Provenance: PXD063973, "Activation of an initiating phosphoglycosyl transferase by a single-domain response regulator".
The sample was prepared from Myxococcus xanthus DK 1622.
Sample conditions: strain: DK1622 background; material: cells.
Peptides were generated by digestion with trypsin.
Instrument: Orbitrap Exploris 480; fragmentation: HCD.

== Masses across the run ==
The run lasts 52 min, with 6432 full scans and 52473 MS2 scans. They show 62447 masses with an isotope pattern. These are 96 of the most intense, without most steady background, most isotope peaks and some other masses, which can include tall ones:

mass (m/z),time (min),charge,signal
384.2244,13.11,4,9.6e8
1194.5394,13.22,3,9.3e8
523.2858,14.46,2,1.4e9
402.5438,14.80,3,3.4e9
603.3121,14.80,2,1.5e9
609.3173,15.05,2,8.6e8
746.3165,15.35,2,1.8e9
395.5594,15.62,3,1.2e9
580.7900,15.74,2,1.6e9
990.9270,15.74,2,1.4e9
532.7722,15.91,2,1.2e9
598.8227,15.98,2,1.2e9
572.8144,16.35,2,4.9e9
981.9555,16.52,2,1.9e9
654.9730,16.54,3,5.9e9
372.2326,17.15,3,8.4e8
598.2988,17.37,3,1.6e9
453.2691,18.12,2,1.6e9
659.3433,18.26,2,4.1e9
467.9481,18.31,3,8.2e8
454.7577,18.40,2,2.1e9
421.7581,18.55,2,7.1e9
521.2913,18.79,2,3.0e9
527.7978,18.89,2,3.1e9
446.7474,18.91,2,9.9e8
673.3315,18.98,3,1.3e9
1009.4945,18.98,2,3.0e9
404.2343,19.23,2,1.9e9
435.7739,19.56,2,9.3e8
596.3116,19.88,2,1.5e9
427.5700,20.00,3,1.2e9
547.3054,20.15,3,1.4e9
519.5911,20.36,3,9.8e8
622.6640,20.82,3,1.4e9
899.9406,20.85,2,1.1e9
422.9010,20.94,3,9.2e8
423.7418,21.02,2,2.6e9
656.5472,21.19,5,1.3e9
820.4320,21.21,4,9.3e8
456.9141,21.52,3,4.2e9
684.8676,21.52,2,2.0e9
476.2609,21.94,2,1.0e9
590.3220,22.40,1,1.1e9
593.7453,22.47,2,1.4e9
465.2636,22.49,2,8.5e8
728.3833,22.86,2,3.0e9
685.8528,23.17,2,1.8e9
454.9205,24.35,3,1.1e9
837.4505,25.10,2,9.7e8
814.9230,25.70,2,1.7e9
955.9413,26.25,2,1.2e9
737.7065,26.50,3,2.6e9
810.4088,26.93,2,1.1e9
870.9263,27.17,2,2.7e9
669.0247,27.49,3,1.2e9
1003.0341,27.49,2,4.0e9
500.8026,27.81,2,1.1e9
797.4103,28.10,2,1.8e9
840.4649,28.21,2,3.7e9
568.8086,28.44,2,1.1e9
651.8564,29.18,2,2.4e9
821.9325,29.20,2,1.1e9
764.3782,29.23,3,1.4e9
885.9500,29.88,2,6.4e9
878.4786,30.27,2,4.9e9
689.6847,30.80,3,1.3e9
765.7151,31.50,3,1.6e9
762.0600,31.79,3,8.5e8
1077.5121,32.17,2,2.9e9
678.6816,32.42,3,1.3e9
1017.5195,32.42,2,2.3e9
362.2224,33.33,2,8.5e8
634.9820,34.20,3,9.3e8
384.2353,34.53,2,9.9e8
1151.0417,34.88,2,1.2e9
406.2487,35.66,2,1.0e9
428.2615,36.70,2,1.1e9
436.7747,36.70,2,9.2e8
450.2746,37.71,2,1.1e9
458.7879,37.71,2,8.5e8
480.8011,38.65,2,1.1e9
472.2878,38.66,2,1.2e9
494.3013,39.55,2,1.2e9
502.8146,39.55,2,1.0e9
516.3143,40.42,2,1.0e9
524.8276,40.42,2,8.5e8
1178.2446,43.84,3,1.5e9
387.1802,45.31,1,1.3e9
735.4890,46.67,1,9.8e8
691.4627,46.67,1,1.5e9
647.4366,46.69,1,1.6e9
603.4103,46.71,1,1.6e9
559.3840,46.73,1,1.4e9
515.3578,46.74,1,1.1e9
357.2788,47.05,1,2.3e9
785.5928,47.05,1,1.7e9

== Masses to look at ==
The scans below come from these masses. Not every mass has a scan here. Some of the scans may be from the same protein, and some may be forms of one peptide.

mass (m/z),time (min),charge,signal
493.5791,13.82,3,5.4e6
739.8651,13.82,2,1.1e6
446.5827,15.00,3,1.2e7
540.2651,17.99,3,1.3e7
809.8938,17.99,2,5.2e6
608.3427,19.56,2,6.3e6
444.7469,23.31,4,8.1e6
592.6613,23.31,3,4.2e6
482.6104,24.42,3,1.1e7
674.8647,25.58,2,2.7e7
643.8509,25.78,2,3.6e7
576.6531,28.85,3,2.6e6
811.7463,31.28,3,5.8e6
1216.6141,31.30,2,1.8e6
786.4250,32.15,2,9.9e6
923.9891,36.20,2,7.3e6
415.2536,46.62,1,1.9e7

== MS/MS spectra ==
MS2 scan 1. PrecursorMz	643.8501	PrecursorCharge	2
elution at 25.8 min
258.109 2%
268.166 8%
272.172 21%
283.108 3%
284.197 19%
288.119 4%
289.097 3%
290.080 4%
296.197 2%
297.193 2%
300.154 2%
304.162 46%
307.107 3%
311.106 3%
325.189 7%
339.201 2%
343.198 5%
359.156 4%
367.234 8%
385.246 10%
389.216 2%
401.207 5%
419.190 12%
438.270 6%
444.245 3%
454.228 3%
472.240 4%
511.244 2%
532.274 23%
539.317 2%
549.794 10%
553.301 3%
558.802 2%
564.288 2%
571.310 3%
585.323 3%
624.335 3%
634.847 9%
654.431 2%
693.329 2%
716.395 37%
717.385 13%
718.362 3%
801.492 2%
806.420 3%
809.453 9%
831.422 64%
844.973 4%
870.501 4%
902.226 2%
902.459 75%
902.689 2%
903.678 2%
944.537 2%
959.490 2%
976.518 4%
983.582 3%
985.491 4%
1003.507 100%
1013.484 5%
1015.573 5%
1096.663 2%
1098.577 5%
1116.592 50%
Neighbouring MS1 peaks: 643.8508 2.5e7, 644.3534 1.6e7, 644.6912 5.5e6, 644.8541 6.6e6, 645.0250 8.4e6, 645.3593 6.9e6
Candidate peptides:
- AVLTADAIIDER: firm
Peak identities:
m/z 258.109: internal-ADA
m/z 284.197: b3
m/z 288.119: internal-TAD
m/z 300.154: internal-DAI
m/z 304.162: y2
m/z 359.156: internal-TADA
m/z 367.234: b4-H2O
m/z 385.246: b4
m/z 401.207: internal-LTAD
m/z 419.190: y3
m/z 438.270: b5-H2O
m/z 532.274: y4
m/z 549.794: y10-H2O(2+)
m/z 553.301: b6-H2O
m/z 558.802: y10(2+)
m/z 571.310: b6
m/z 624.335: b7-H2O
m/z 634.847: p-H2O(2+)
m/z 716.395: y6
m/z 831.422: y7
m/z 902.459: y8
m/z 985.491: y9-H2O
m/z 1003.507: y9
m/z 1098.577: y10-H2O
m/z 1116.592: y10

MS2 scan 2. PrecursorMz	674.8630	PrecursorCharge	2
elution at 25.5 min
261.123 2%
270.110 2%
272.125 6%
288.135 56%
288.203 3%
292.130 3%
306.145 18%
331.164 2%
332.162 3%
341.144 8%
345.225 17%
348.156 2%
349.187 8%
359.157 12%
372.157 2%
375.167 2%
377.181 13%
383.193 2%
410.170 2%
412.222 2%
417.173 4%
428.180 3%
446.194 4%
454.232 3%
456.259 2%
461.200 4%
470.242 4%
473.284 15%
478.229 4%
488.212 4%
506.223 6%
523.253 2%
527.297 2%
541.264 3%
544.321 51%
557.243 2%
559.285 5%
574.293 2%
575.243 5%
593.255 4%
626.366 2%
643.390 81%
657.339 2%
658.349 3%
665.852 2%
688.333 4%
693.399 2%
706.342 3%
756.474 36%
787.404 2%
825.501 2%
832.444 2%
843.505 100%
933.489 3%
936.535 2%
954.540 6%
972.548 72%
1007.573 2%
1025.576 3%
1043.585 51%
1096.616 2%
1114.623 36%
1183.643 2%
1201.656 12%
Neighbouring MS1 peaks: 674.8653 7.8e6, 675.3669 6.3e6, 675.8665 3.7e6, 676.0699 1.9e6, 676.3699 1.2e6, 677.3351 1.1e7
Candidate peptides:
- FSAAESIVAQGIR: firm
Peak identities:
m/z 272.125: internal-AAE
m/z 288.135: b3-H2O
m/z 288.203: y2
m/z 306.145: b3
m/z 345.225: y3
m/z 349.187: a4
m/z 359.157: internal-SAAE
m/z 377.181: b4
m/z 456.259: y4-NH3
m/z 473.284: y4
m/z 478.229: a5
m/z 488.212: b5-H2O
m/z 506.223: b5
m/z 527.297: y5-NH3
m/z 544.321: y5
m/z 575.243: b6-H2O
m/z 593.255: b6
m/z 626.366: y6-NH3
m/z 643.390: y6
m/z 688.333: b7-H2O
m/z 706.342: b7
m/z 756.474: y7
m/z 787.404: b8-H2O
m/z 825.501: y8-H2O
m/z 843.505: y8
m/z 954.540: y9-H2O
m/z 972.548: y9
m/z 1025.576: y10-H2O
m/z 1043.585: y10
m/z 1096.616: y11-H2O
m/z 1114.623: y11
m/z 1183.643: y12-H2O
m/z 1201.656: y12

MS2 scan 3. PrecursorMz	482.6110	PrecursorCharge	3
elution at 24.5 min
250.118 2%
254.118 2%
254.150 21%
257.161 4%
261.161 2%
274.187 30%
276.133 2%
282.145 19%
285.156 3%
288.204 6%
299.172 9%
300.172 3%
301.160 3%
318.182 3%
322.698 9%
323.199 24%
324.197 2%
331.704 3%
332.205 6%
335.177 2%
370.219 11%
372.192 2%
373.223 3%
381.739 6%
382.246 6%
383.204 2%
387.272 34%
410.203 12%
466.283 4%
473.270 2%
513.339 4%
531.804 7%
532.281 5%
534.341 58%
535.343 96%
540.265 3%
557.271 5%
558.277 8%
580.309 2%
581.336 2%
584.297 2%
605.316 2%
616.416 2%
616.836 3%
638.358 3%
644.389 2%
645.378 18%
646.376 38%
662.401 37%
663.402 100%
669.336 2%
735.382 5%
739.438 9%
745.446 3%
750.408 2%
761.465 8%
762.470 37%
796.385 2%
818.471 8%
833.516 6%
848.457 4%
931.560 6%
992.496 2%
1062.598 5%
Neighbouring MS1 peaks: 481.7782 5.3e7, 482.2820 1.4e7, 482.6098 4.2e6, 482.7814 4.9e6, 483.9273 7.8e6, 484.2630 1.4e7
Candidate peptides:
- AVNVMLSDTVLKR: good
Peak identities:
m/z 257.161: a3
m/z 285.156: b3
m/z 466.283: y8(2+)
m/z 531.804: y9(2+)
m/z 581.336: y10(2+)
m/z 616.416: y5
m/z 638.358: y11(2+)
m/z 818.471: y7
m/z 931.560: y8
m/z 1062.598: y9
Likely co-fragmented peptide: EAVQFLVR, charge 2, m/z 481.28; its peaks: y2 274.187, y3 387.272, y4 534.341, y5 662.401, y6 761.465

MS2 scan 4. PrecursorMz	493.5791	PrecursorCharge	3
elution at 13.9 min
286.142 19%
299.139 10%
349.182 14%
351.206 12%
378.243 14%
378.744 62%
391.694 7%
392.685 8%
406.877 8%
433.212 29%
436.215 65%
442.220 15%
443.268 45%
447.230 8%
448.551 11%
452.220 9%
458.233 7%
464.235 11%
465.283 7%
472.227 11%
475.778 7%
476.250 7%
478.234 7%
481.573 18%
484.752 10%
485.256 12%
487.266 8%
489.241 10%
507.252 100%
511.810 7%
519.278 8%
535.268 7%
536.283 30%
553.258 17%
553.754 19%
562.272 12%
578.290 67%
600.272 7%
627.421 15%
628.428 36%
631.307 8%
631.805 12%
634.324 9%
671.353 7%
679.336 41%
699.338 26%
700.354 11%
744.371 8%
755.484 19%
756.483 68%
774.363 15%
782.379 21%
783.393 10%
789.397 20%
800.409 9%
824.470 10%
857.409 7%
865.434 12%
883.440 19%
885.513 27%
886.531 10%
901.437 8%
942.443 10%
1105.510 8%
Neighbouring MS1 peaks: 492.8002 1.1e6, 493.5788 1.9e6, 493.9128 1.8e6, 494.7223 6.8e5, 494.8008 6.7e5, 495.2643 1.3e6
Candidate peptides:
- VHGLEYTTAASSSR: firm
Peak identities:
m/z 349.182: y3
m/z 391.694: b7-H2O(2+)
m/z 436.215: y4
m/z 442.220: b8-H2O(2+)
m/z 472.227: y9(2+)
m/z 489.241: y5-H2O
m/z 507.252: y5
m/z 536.283: b5
m/z 578.290: y6
m/z 671.353: a6
m/z 679.336: y7
m/z 699.338: b6
m/z 782.379: b7-H2O
m/z 901.437: b8

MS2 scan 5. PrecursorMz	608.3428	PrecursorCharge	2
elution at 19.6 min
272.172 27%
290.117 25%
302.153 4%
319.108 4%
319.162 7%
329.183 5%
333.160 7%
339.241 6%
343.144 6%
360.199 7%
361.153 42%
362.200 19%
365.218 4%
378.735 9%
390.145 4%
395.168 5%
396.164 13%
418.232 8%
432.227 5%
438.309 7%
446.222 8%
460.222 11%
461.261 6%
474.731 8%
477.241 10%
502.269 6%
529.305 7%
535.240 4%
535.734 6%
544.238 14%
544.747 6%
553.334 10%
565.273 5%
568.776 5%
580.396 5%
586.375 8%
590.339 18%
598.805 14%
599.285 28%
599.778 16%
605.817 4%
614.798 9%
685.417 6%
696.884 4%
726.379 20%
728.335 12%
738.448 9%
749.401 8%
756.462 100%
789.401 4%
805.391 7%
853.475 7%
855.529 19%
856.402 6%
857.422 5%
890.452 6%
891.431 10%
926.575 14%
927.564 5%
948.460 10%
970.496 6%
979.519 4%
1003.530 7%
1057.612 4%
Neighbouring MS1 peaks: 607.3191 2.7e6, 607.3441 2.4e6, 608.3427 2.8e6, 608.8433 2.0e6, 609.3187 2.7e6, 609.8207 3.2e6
Candidate peptides:
- SAMAVPLKVN(deam)GK: good
Peak identities:
m/z 290.117: b3
m/z 302.153: internal-MAV
m/z 319.162: y3
m/z 333.160: a4
m/z 339.241: internal-PLK
m/z 343.144: b4-H2O
m/z 361.153: b4
m/z 378.735: y7(2+)
m/z 418.232: y4
m/z 432.227: a5
m/z 438.309: internal-VPLK
m/z 460.222: b5
m/z 529.305: y10(2+)
m/z 553.334: internal-PLKVN(deam)
m/z 756.462: y7
m/z 855.529: y8
m/z 926.575: y9
m/z 1057.612: y10

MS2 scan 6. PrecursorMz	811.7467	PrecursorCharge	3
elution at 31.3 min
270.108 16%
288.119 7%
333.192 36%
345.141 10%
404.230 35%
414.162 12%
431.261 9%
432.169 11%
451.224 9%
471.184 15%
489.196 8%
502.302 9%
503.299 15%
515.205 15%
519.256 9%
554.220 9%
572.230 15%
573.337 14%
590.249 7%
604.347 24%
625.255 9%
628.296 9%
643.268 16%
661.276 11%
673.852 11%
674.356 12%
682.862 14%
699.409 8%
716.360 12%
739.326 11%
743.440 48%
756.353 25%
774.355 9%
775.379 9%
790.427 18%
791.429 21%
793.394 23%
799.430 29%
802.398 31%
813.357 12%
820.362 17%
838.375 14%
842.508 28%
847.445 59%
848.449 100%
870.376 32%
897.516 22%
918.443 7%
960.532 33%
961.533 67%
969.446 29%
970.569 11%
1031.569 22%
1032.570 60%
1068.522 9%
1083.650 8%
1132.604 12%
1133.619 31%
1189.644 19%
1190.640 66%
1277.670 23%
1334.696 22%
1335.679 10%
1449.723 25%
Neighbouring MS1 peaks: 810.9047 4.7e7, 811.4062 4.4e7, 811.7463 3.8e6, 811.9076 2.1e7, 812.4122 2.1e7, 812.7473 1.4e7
Candidate peptides:
- QPIEVGIGVNTGQAVVGYMGSAER via the M+1 peak: tentative
Peak identities:
m/z 451.224: b4-NH3
m/z 519.256: y5
m/z 813.357: y7
m/z 870.376: y8
m/z 969.446: y9
m/z 1068.522: y10

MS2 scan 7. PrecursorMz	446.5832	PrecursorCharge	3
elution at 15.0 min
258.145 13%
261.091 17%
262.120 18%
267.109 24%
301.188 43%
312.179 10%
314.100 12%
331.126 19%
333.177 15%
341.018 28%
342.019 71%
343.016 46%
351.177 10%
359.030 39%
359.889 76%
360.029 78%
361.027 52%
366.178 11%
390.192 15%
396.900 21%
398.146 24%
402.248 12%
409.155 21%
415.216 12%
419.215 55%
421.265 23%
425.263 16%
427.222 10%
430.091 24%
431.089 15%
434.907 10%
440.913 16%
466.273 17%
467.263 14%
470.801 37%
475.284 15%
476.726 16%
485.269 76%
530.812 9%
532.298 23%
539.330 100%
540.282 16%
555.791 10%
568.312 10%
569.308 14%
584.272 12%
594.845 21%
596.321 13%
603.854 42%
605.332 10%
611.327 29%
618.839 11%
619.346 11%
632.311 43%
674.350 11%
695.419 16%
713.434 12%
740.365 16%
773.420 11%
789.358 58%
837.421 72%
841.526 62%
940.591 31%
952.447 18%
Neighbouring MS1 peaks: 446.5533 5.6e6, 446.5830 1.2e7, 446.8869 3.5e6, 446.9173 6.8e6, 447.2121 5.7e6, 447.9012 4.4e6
Candidate peptides:
- MEHVSLRPIQK: firm
Peak identities:
m/z 258.145: y2-NH3
m/z 261.091: b2
m/z 359.889: y9(3+)
m/z 366.178: internal-EHV
m/z 398.146: b3
m/z 421.265: y7(2+)
m/z 427.222: b7(2+)
m/z 440.913: p-NH3(3+)
m/z 470.801: y8(2+)
m/z 530.812: y9-NH3(2+)
m/z 532.298: b9(2+)
m/z 539.330: y9(2+)
m/z 594.845: y10-H2O(2+)
m/z 596.321: b10(2+)
m/z 603.854: y10(2+)
m/z 841.526: y7
m/z 940.591: y8
Likely co-fragmented peptide: GLSQDPEADLHR, charge 3, m/z 446.55; its peaks: y2 312.179, y3 425.263, y5 611.327, y6 740.365, y7 837.421, y8 952.447

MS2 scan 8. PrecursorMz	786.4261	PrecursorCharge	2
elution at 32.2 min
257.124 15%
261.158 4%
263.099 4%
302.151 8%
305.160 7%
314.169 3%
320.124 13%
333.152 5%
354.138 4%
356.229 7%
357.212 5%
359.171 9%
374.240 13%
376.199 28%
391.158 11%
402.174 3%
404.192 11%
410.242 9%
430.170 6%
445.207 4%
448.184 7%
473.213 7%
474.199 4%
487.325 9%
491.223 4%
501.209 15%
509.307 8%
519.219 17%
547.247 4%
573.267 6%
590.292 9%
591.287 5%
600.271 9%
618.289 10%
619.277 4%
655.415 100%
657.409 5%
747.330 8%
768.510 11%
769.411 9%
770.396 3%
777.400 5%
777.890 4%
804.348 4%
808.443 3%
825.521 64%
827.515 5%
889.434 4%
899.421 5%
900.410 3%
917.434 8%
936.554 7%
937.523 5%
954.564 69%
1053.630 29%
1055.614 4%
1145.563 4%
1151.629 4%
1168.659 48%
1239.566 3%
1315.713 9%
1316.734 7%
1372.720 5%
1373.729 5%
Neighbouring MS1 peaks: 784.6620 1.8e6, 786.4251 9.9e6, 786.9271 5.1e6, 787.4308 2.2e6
Candidate peptides:
- AGAGFDVEGLPALQVK: firm
Peak identities:
m/z 257.124: b4
m/z 320.124: internal-GFD
m/z 356.229: y3-H2O
m/z 357.212: y3-NH3
m/z 374.240: y3
m/z 376.199: a5
m/z 404.192: b5
m/z 410.242: internal-PALQ
m/z 487.325: y4
m/z 491.223: a6
m/z 501.209: b6-H2O
m/z 509.307: internal-PALQV
m/z 519.219: b6
m/z 590.292: a7
m/z 618.289: b7
m/z 655.415: y6
m/z 747.330: b8
m/z 804.348: b9
m/z 825.521: y8
m/z 899.421: b10-H2O
m/z 917.434: b10
m/z 936.554: y9-H2O
m/z 954.564: y9
m/z 1053.630: y10
m/z 1151.629: y11-NH3
m/z 1168.659: y11
m/z 1315.713: y12

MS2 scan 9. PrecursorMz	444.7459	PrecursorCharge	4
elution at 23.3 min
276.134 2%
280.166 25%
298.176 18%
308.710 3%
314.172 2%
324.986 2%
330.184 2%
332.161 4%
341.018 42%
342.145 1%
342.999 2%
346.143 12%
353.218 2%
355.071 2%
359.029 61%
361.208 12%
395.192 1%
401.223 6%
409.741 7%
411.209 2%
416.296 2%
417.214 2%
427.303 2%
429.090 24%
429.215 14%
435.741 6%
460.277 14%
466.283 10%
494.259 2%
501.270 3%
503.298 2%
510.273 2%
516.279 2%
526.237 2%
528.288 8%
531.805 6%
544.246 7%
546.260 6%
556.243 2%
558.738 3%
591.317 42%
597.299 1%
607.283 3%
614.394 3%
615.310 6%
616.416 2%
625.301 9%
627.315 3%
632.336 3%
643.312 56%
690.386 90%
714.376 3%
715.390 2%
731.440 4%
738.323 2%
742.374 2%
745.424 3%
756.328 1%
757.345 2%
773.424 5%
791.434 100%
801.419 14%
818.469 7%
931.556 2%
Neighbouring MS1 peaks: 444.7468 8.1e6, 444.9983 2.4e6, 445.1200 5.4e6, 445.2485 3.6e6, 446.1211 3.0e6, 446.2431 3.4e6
Against scan 3, the neutral mass is about 330.14 Da heavier. Recurring here: that scan's y5, y7, y8, y8(2+) and y9(2+). Shifted by that mass: that scan's b3 to 615.310 (b6 here).
Candidate peptides:
- SDKAVNVMLSDTVLKR: good
Peak identities:
m/z 308.710: y5(2+)
m/z 401.223: y7-NH3(2+)
m/z 409.741: y7(2+)
m/z 416.296: y3
m/z 466.283: y8(2+)
m/z 501.270: b5
m/z 531.805: y9(2+)
m/z 597.299: b6-H2O
m/z 615.310: b6
m/z 616.416: y5
m/z 714.376: b7
m/z 731.440: y6
m/z 801.419: b15(2+)
m/z 818.469: y7
m/z 931.556: y8

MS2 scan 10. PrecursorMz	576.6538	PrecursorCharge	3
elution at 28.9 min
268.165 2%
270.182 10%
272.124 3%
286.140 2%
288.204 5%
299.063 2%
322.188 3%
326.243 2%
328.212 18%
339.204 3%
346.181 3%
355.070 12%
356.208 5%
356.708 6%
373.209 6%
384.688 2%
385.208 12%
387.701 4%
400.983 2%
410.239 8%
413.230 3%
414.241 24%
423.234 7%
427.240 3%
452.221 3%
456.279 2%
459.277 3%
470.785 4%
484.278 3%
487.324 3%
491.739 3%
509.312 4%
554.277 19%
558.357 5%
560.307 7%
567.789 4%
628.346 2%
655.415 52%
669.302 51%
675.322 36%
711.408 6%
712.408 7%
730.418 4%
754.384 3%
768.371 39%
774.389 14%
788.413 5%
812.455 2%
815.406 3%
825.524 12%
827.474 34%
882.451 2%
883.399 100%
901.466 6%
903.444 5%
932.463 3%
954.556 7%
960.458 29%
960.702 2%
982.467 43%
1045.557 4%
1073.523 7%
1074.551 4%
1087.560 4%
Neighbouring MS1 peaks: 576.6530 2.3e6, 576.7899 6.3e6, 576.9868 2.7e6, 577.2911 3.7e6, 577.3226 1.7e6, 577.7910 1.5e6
Relative to scan 8, this peptide measures about 156.10 Da heavier. Shared peaks include scan 8's y4, y6, y8 and y9. Shifted by that mass: scan 8's b4 to 413.230 (b5 here), b6 to 675.322 (b7 here), b7 to 774.389 (b8 here), b8 to 903.444 (b9 here), b9 to 960.458 (b10 here).
Candidate peptides:
- RAGAGFDVEGLPALQVK: firm
Peak identities:
m/z 268.165: internal-GLP
m/z 286.140: internal-VEG
m/z 328.212: y6(2+)
m/z 339.204: internal-GLPA
m/z 356.208: b4
m/z 387.701: b8(2+)
m/z 410.239: internal-PALQ
m/z 413.230: b5
m/z 452.221: b9(2+)
m/z 487.324: y4
m/z 509.312: internal-PALQV
m/z 558.357: y5
m/z 655.415: y6
m/z 675.322: b7
m/z 774.389: b8
m/z 825.524: y8
m/z 903.444: b9
m/z 932.463: a10
m/z 954.556: y9
m/z 960.458: b10
m/z 1073.523: b11

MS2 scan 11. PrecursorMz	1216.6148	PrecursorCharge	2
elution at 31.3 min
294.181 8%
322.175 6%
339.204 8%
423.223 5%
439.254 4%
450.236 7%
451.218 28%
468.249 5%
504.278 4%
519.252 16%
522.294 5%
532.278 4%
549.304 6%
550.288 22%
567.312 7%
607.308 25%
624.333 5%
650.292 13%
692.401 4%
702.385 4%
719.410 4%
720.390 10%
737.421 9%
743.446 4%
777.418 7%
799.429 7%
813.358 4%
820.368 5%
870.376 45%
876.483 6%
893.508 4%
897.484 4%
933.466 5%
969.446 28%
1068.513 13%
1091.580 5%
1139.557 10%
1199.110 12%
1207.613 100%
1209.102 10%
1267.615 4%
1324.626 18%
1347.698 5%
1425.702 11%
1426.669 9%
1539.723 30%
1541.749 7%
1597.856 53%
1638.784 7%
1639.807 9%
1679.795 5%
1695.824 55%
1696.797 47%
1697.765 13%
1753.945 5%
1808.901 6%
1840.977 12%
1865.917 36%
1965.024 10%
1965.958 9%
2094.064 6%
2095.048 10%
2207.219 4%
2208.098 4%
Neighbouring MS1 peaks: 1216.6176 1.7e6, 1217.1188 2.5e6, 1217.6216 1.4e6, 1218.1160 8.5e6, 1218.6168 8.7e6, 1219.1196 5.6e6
Candidate peptides:
- QPIEVGIGVNTGQAVVGYMGSAER: firm
Peak identities:
m/z 322.175: b3-NH3
m/z 339.204: b3
m/z 439.254: internal-PIEV
m/z 450.236: b4-H2O
m/z 451.218: b4-NH3
m/z 468.249: b4
m/z 519.252: y5
m/z 549.304: b5-H2O
m/z 550.288: b5-NH3
m/z 567.312: b5
m/z 607.308: b6-NH3
m/z 624.333: b6
m/z 650.292: y6
m/z 719.410: b7-H2O
m/z 720.390: b7-NH3
m/z 737.421: b7
m/z 777.418: b8-NH3
m/z 813.358: y7
m/z 870.376: y8
m/z 876.483: b9-NH3
m/z 893.508: b9
m/z 933.466: y19(2+)
m/z 969.446: y9
m/z 1068.513: y10
m/z 1091.580: b11-NH3
m/z 1139.557: y11
m/z 1207.613: p-H2O(2+)
m/z 1267.615: y12
m/z 1324.626: y13
m/z 1347.698: b14-NH3
m/z 1425.702: y14
m/z 1539.723: y15
m/z 1638.784: y16
m/z 1695.824: y17
m/z 1808.901: y18
m/z 1865.917: y19

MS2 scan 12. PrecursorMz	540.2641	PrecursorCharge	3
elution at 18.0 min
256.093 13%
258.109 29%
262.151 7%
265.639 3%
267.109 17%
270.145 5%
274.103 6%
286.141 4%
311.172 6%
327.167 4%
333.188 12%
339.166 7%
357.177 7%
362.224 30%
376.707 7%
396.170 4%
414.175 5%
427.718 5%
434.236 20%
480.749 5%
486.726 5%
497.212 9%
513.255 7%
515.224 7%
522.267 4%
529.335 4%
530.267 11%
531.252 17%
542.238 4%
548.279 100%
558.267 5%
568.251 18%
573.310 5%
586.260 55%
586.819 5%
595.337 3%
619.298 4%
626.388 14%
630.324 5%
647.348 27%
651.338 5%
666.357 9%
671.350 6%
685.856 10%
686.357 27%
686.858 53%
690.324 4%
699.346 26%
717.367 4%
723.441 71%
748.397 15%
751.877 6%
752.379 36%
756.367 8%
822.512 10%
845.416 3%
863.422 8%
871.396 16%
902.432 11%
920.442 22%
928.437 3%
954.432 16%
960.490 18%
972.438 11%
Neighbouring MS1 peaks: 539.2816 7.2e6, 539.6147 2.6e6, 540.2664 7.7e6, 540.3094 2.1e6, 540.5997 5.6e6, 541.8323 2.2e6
Candidate peptides:
- HEFTAIGDTVNTASR: firm
Peak identities:
m/z 256.093: internal-GDT-H2O
m/z 262.151: y2
m/z 265.639: y5-H2O(2+)
m/z 267.109: b2
m/z 274.103: internal-GDT
m/z 286.141: internal-IGD
m/z 333.188: y3
m/z 396.170: b3-H2O
m/z 414.175: b3
m/z 434.236: y4
m/z 486.726: b9(2+)
m/z 497.212: b4-H2O
m/z 515.224: b4
m/z 530.267: y5-H2O
m/z 531.252: y5-NH3
m/z 548.279: y5
m/z 558.267: a5
m/z 568.251: b5-H2O
m/z 586.260: b5
m/z 630.324: y6-NH3
m/z 647.348: y6
m/z 671.350: a6
m/z 699.346: b6
m/z 748.397: y7
m/z 756.367: b7
m/z 845.416: y8-H2O
m/z 863.422: y8
m/z 871.396: b8
m/z 902.432: y9-H2O
m/z 920.442: y9
m/z 954.432: b9-H2O
m/z 972.438: b9
Likely co-fragmented peptide: EQVPPPLTAK, charge 2, m/z 540.31; its peaks: b2 258.109, b3 357.177, y5 529.335, y6 626.388, y7 723.441, y8 822.512

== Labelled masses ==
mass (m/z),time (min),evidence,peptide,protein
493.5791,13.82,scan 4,VHGLEYTTAASSSR,Adenylate cyclase (Q1D5D7)
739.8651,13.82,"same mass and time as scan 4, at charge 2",VHGLEYTTAASSSR,Adenylate cyclase (Q1D5D7)
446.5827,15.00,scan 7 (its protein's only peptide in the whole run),MEHVSLRPIQK,Pyruvate carboxylase (A0AAE6KWV4) (rests on one peptide)
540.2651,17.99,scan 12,HEFTAIGDTVNTASR,Adenylate cyclase (Q1D5D7)
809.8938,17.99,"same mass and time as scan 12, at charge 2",HEFTAIGDTVNTASR,Adenylate cyclase (Q1D5D7)
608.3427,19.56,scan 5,SAMAVPLKVN(deam)GK,Adenylate cyclase (Q1D5D7)
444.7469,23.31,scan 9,SDKAVNVMLSDTVLKR,Adenylate cyclase (Q1D5D7)
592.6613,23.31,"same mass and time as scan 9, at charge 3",SDKAVNVMLSDTVLKR,Adenylate cyclase (Q1D5D7)
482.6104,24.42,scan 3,AVNVMLSDTVLKR,Adenylate cyclase (Q1D5D7)
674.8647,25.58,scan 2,FSAAESIVAQGIR,Adenylate cyclase (Q1D5D7)
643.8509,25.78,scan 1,AVLTADAIIDER,Adenylate cyclase (Q1D5D7)
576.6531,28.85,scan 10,RAGAGFDVEGLPALQVK,Adenylate cyclase (Q1D5D7)
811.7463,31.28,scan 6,QPIEVGIGVNTGQAVVGYMGSAER via the M+1 peak (uncertain),"Adenylate cyclase (Q1D5D7), if the peptide is right"
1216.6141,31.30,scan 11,QPIEVGIGVNTGQAVVGYMGSAER,Adenylate cyclase (Q1D5D7)
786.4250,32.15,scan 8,AGAGFDVEGLPALQVK,Adenylate cyclase (Q1D5D7)
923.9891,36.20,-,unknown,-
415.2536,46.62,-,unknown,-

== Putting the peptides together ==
- Scans 1, 2, 3, 4, 5, 8, 9, 10, 11 and 12: 10 peptides of Adenylate cyclase (MXAN_3956, Q1D5D7). These scans cover residues 245-260, 267-303, 478-516, 535-551 and 562-575 of its 577 residues. Scan 6 may belong here too.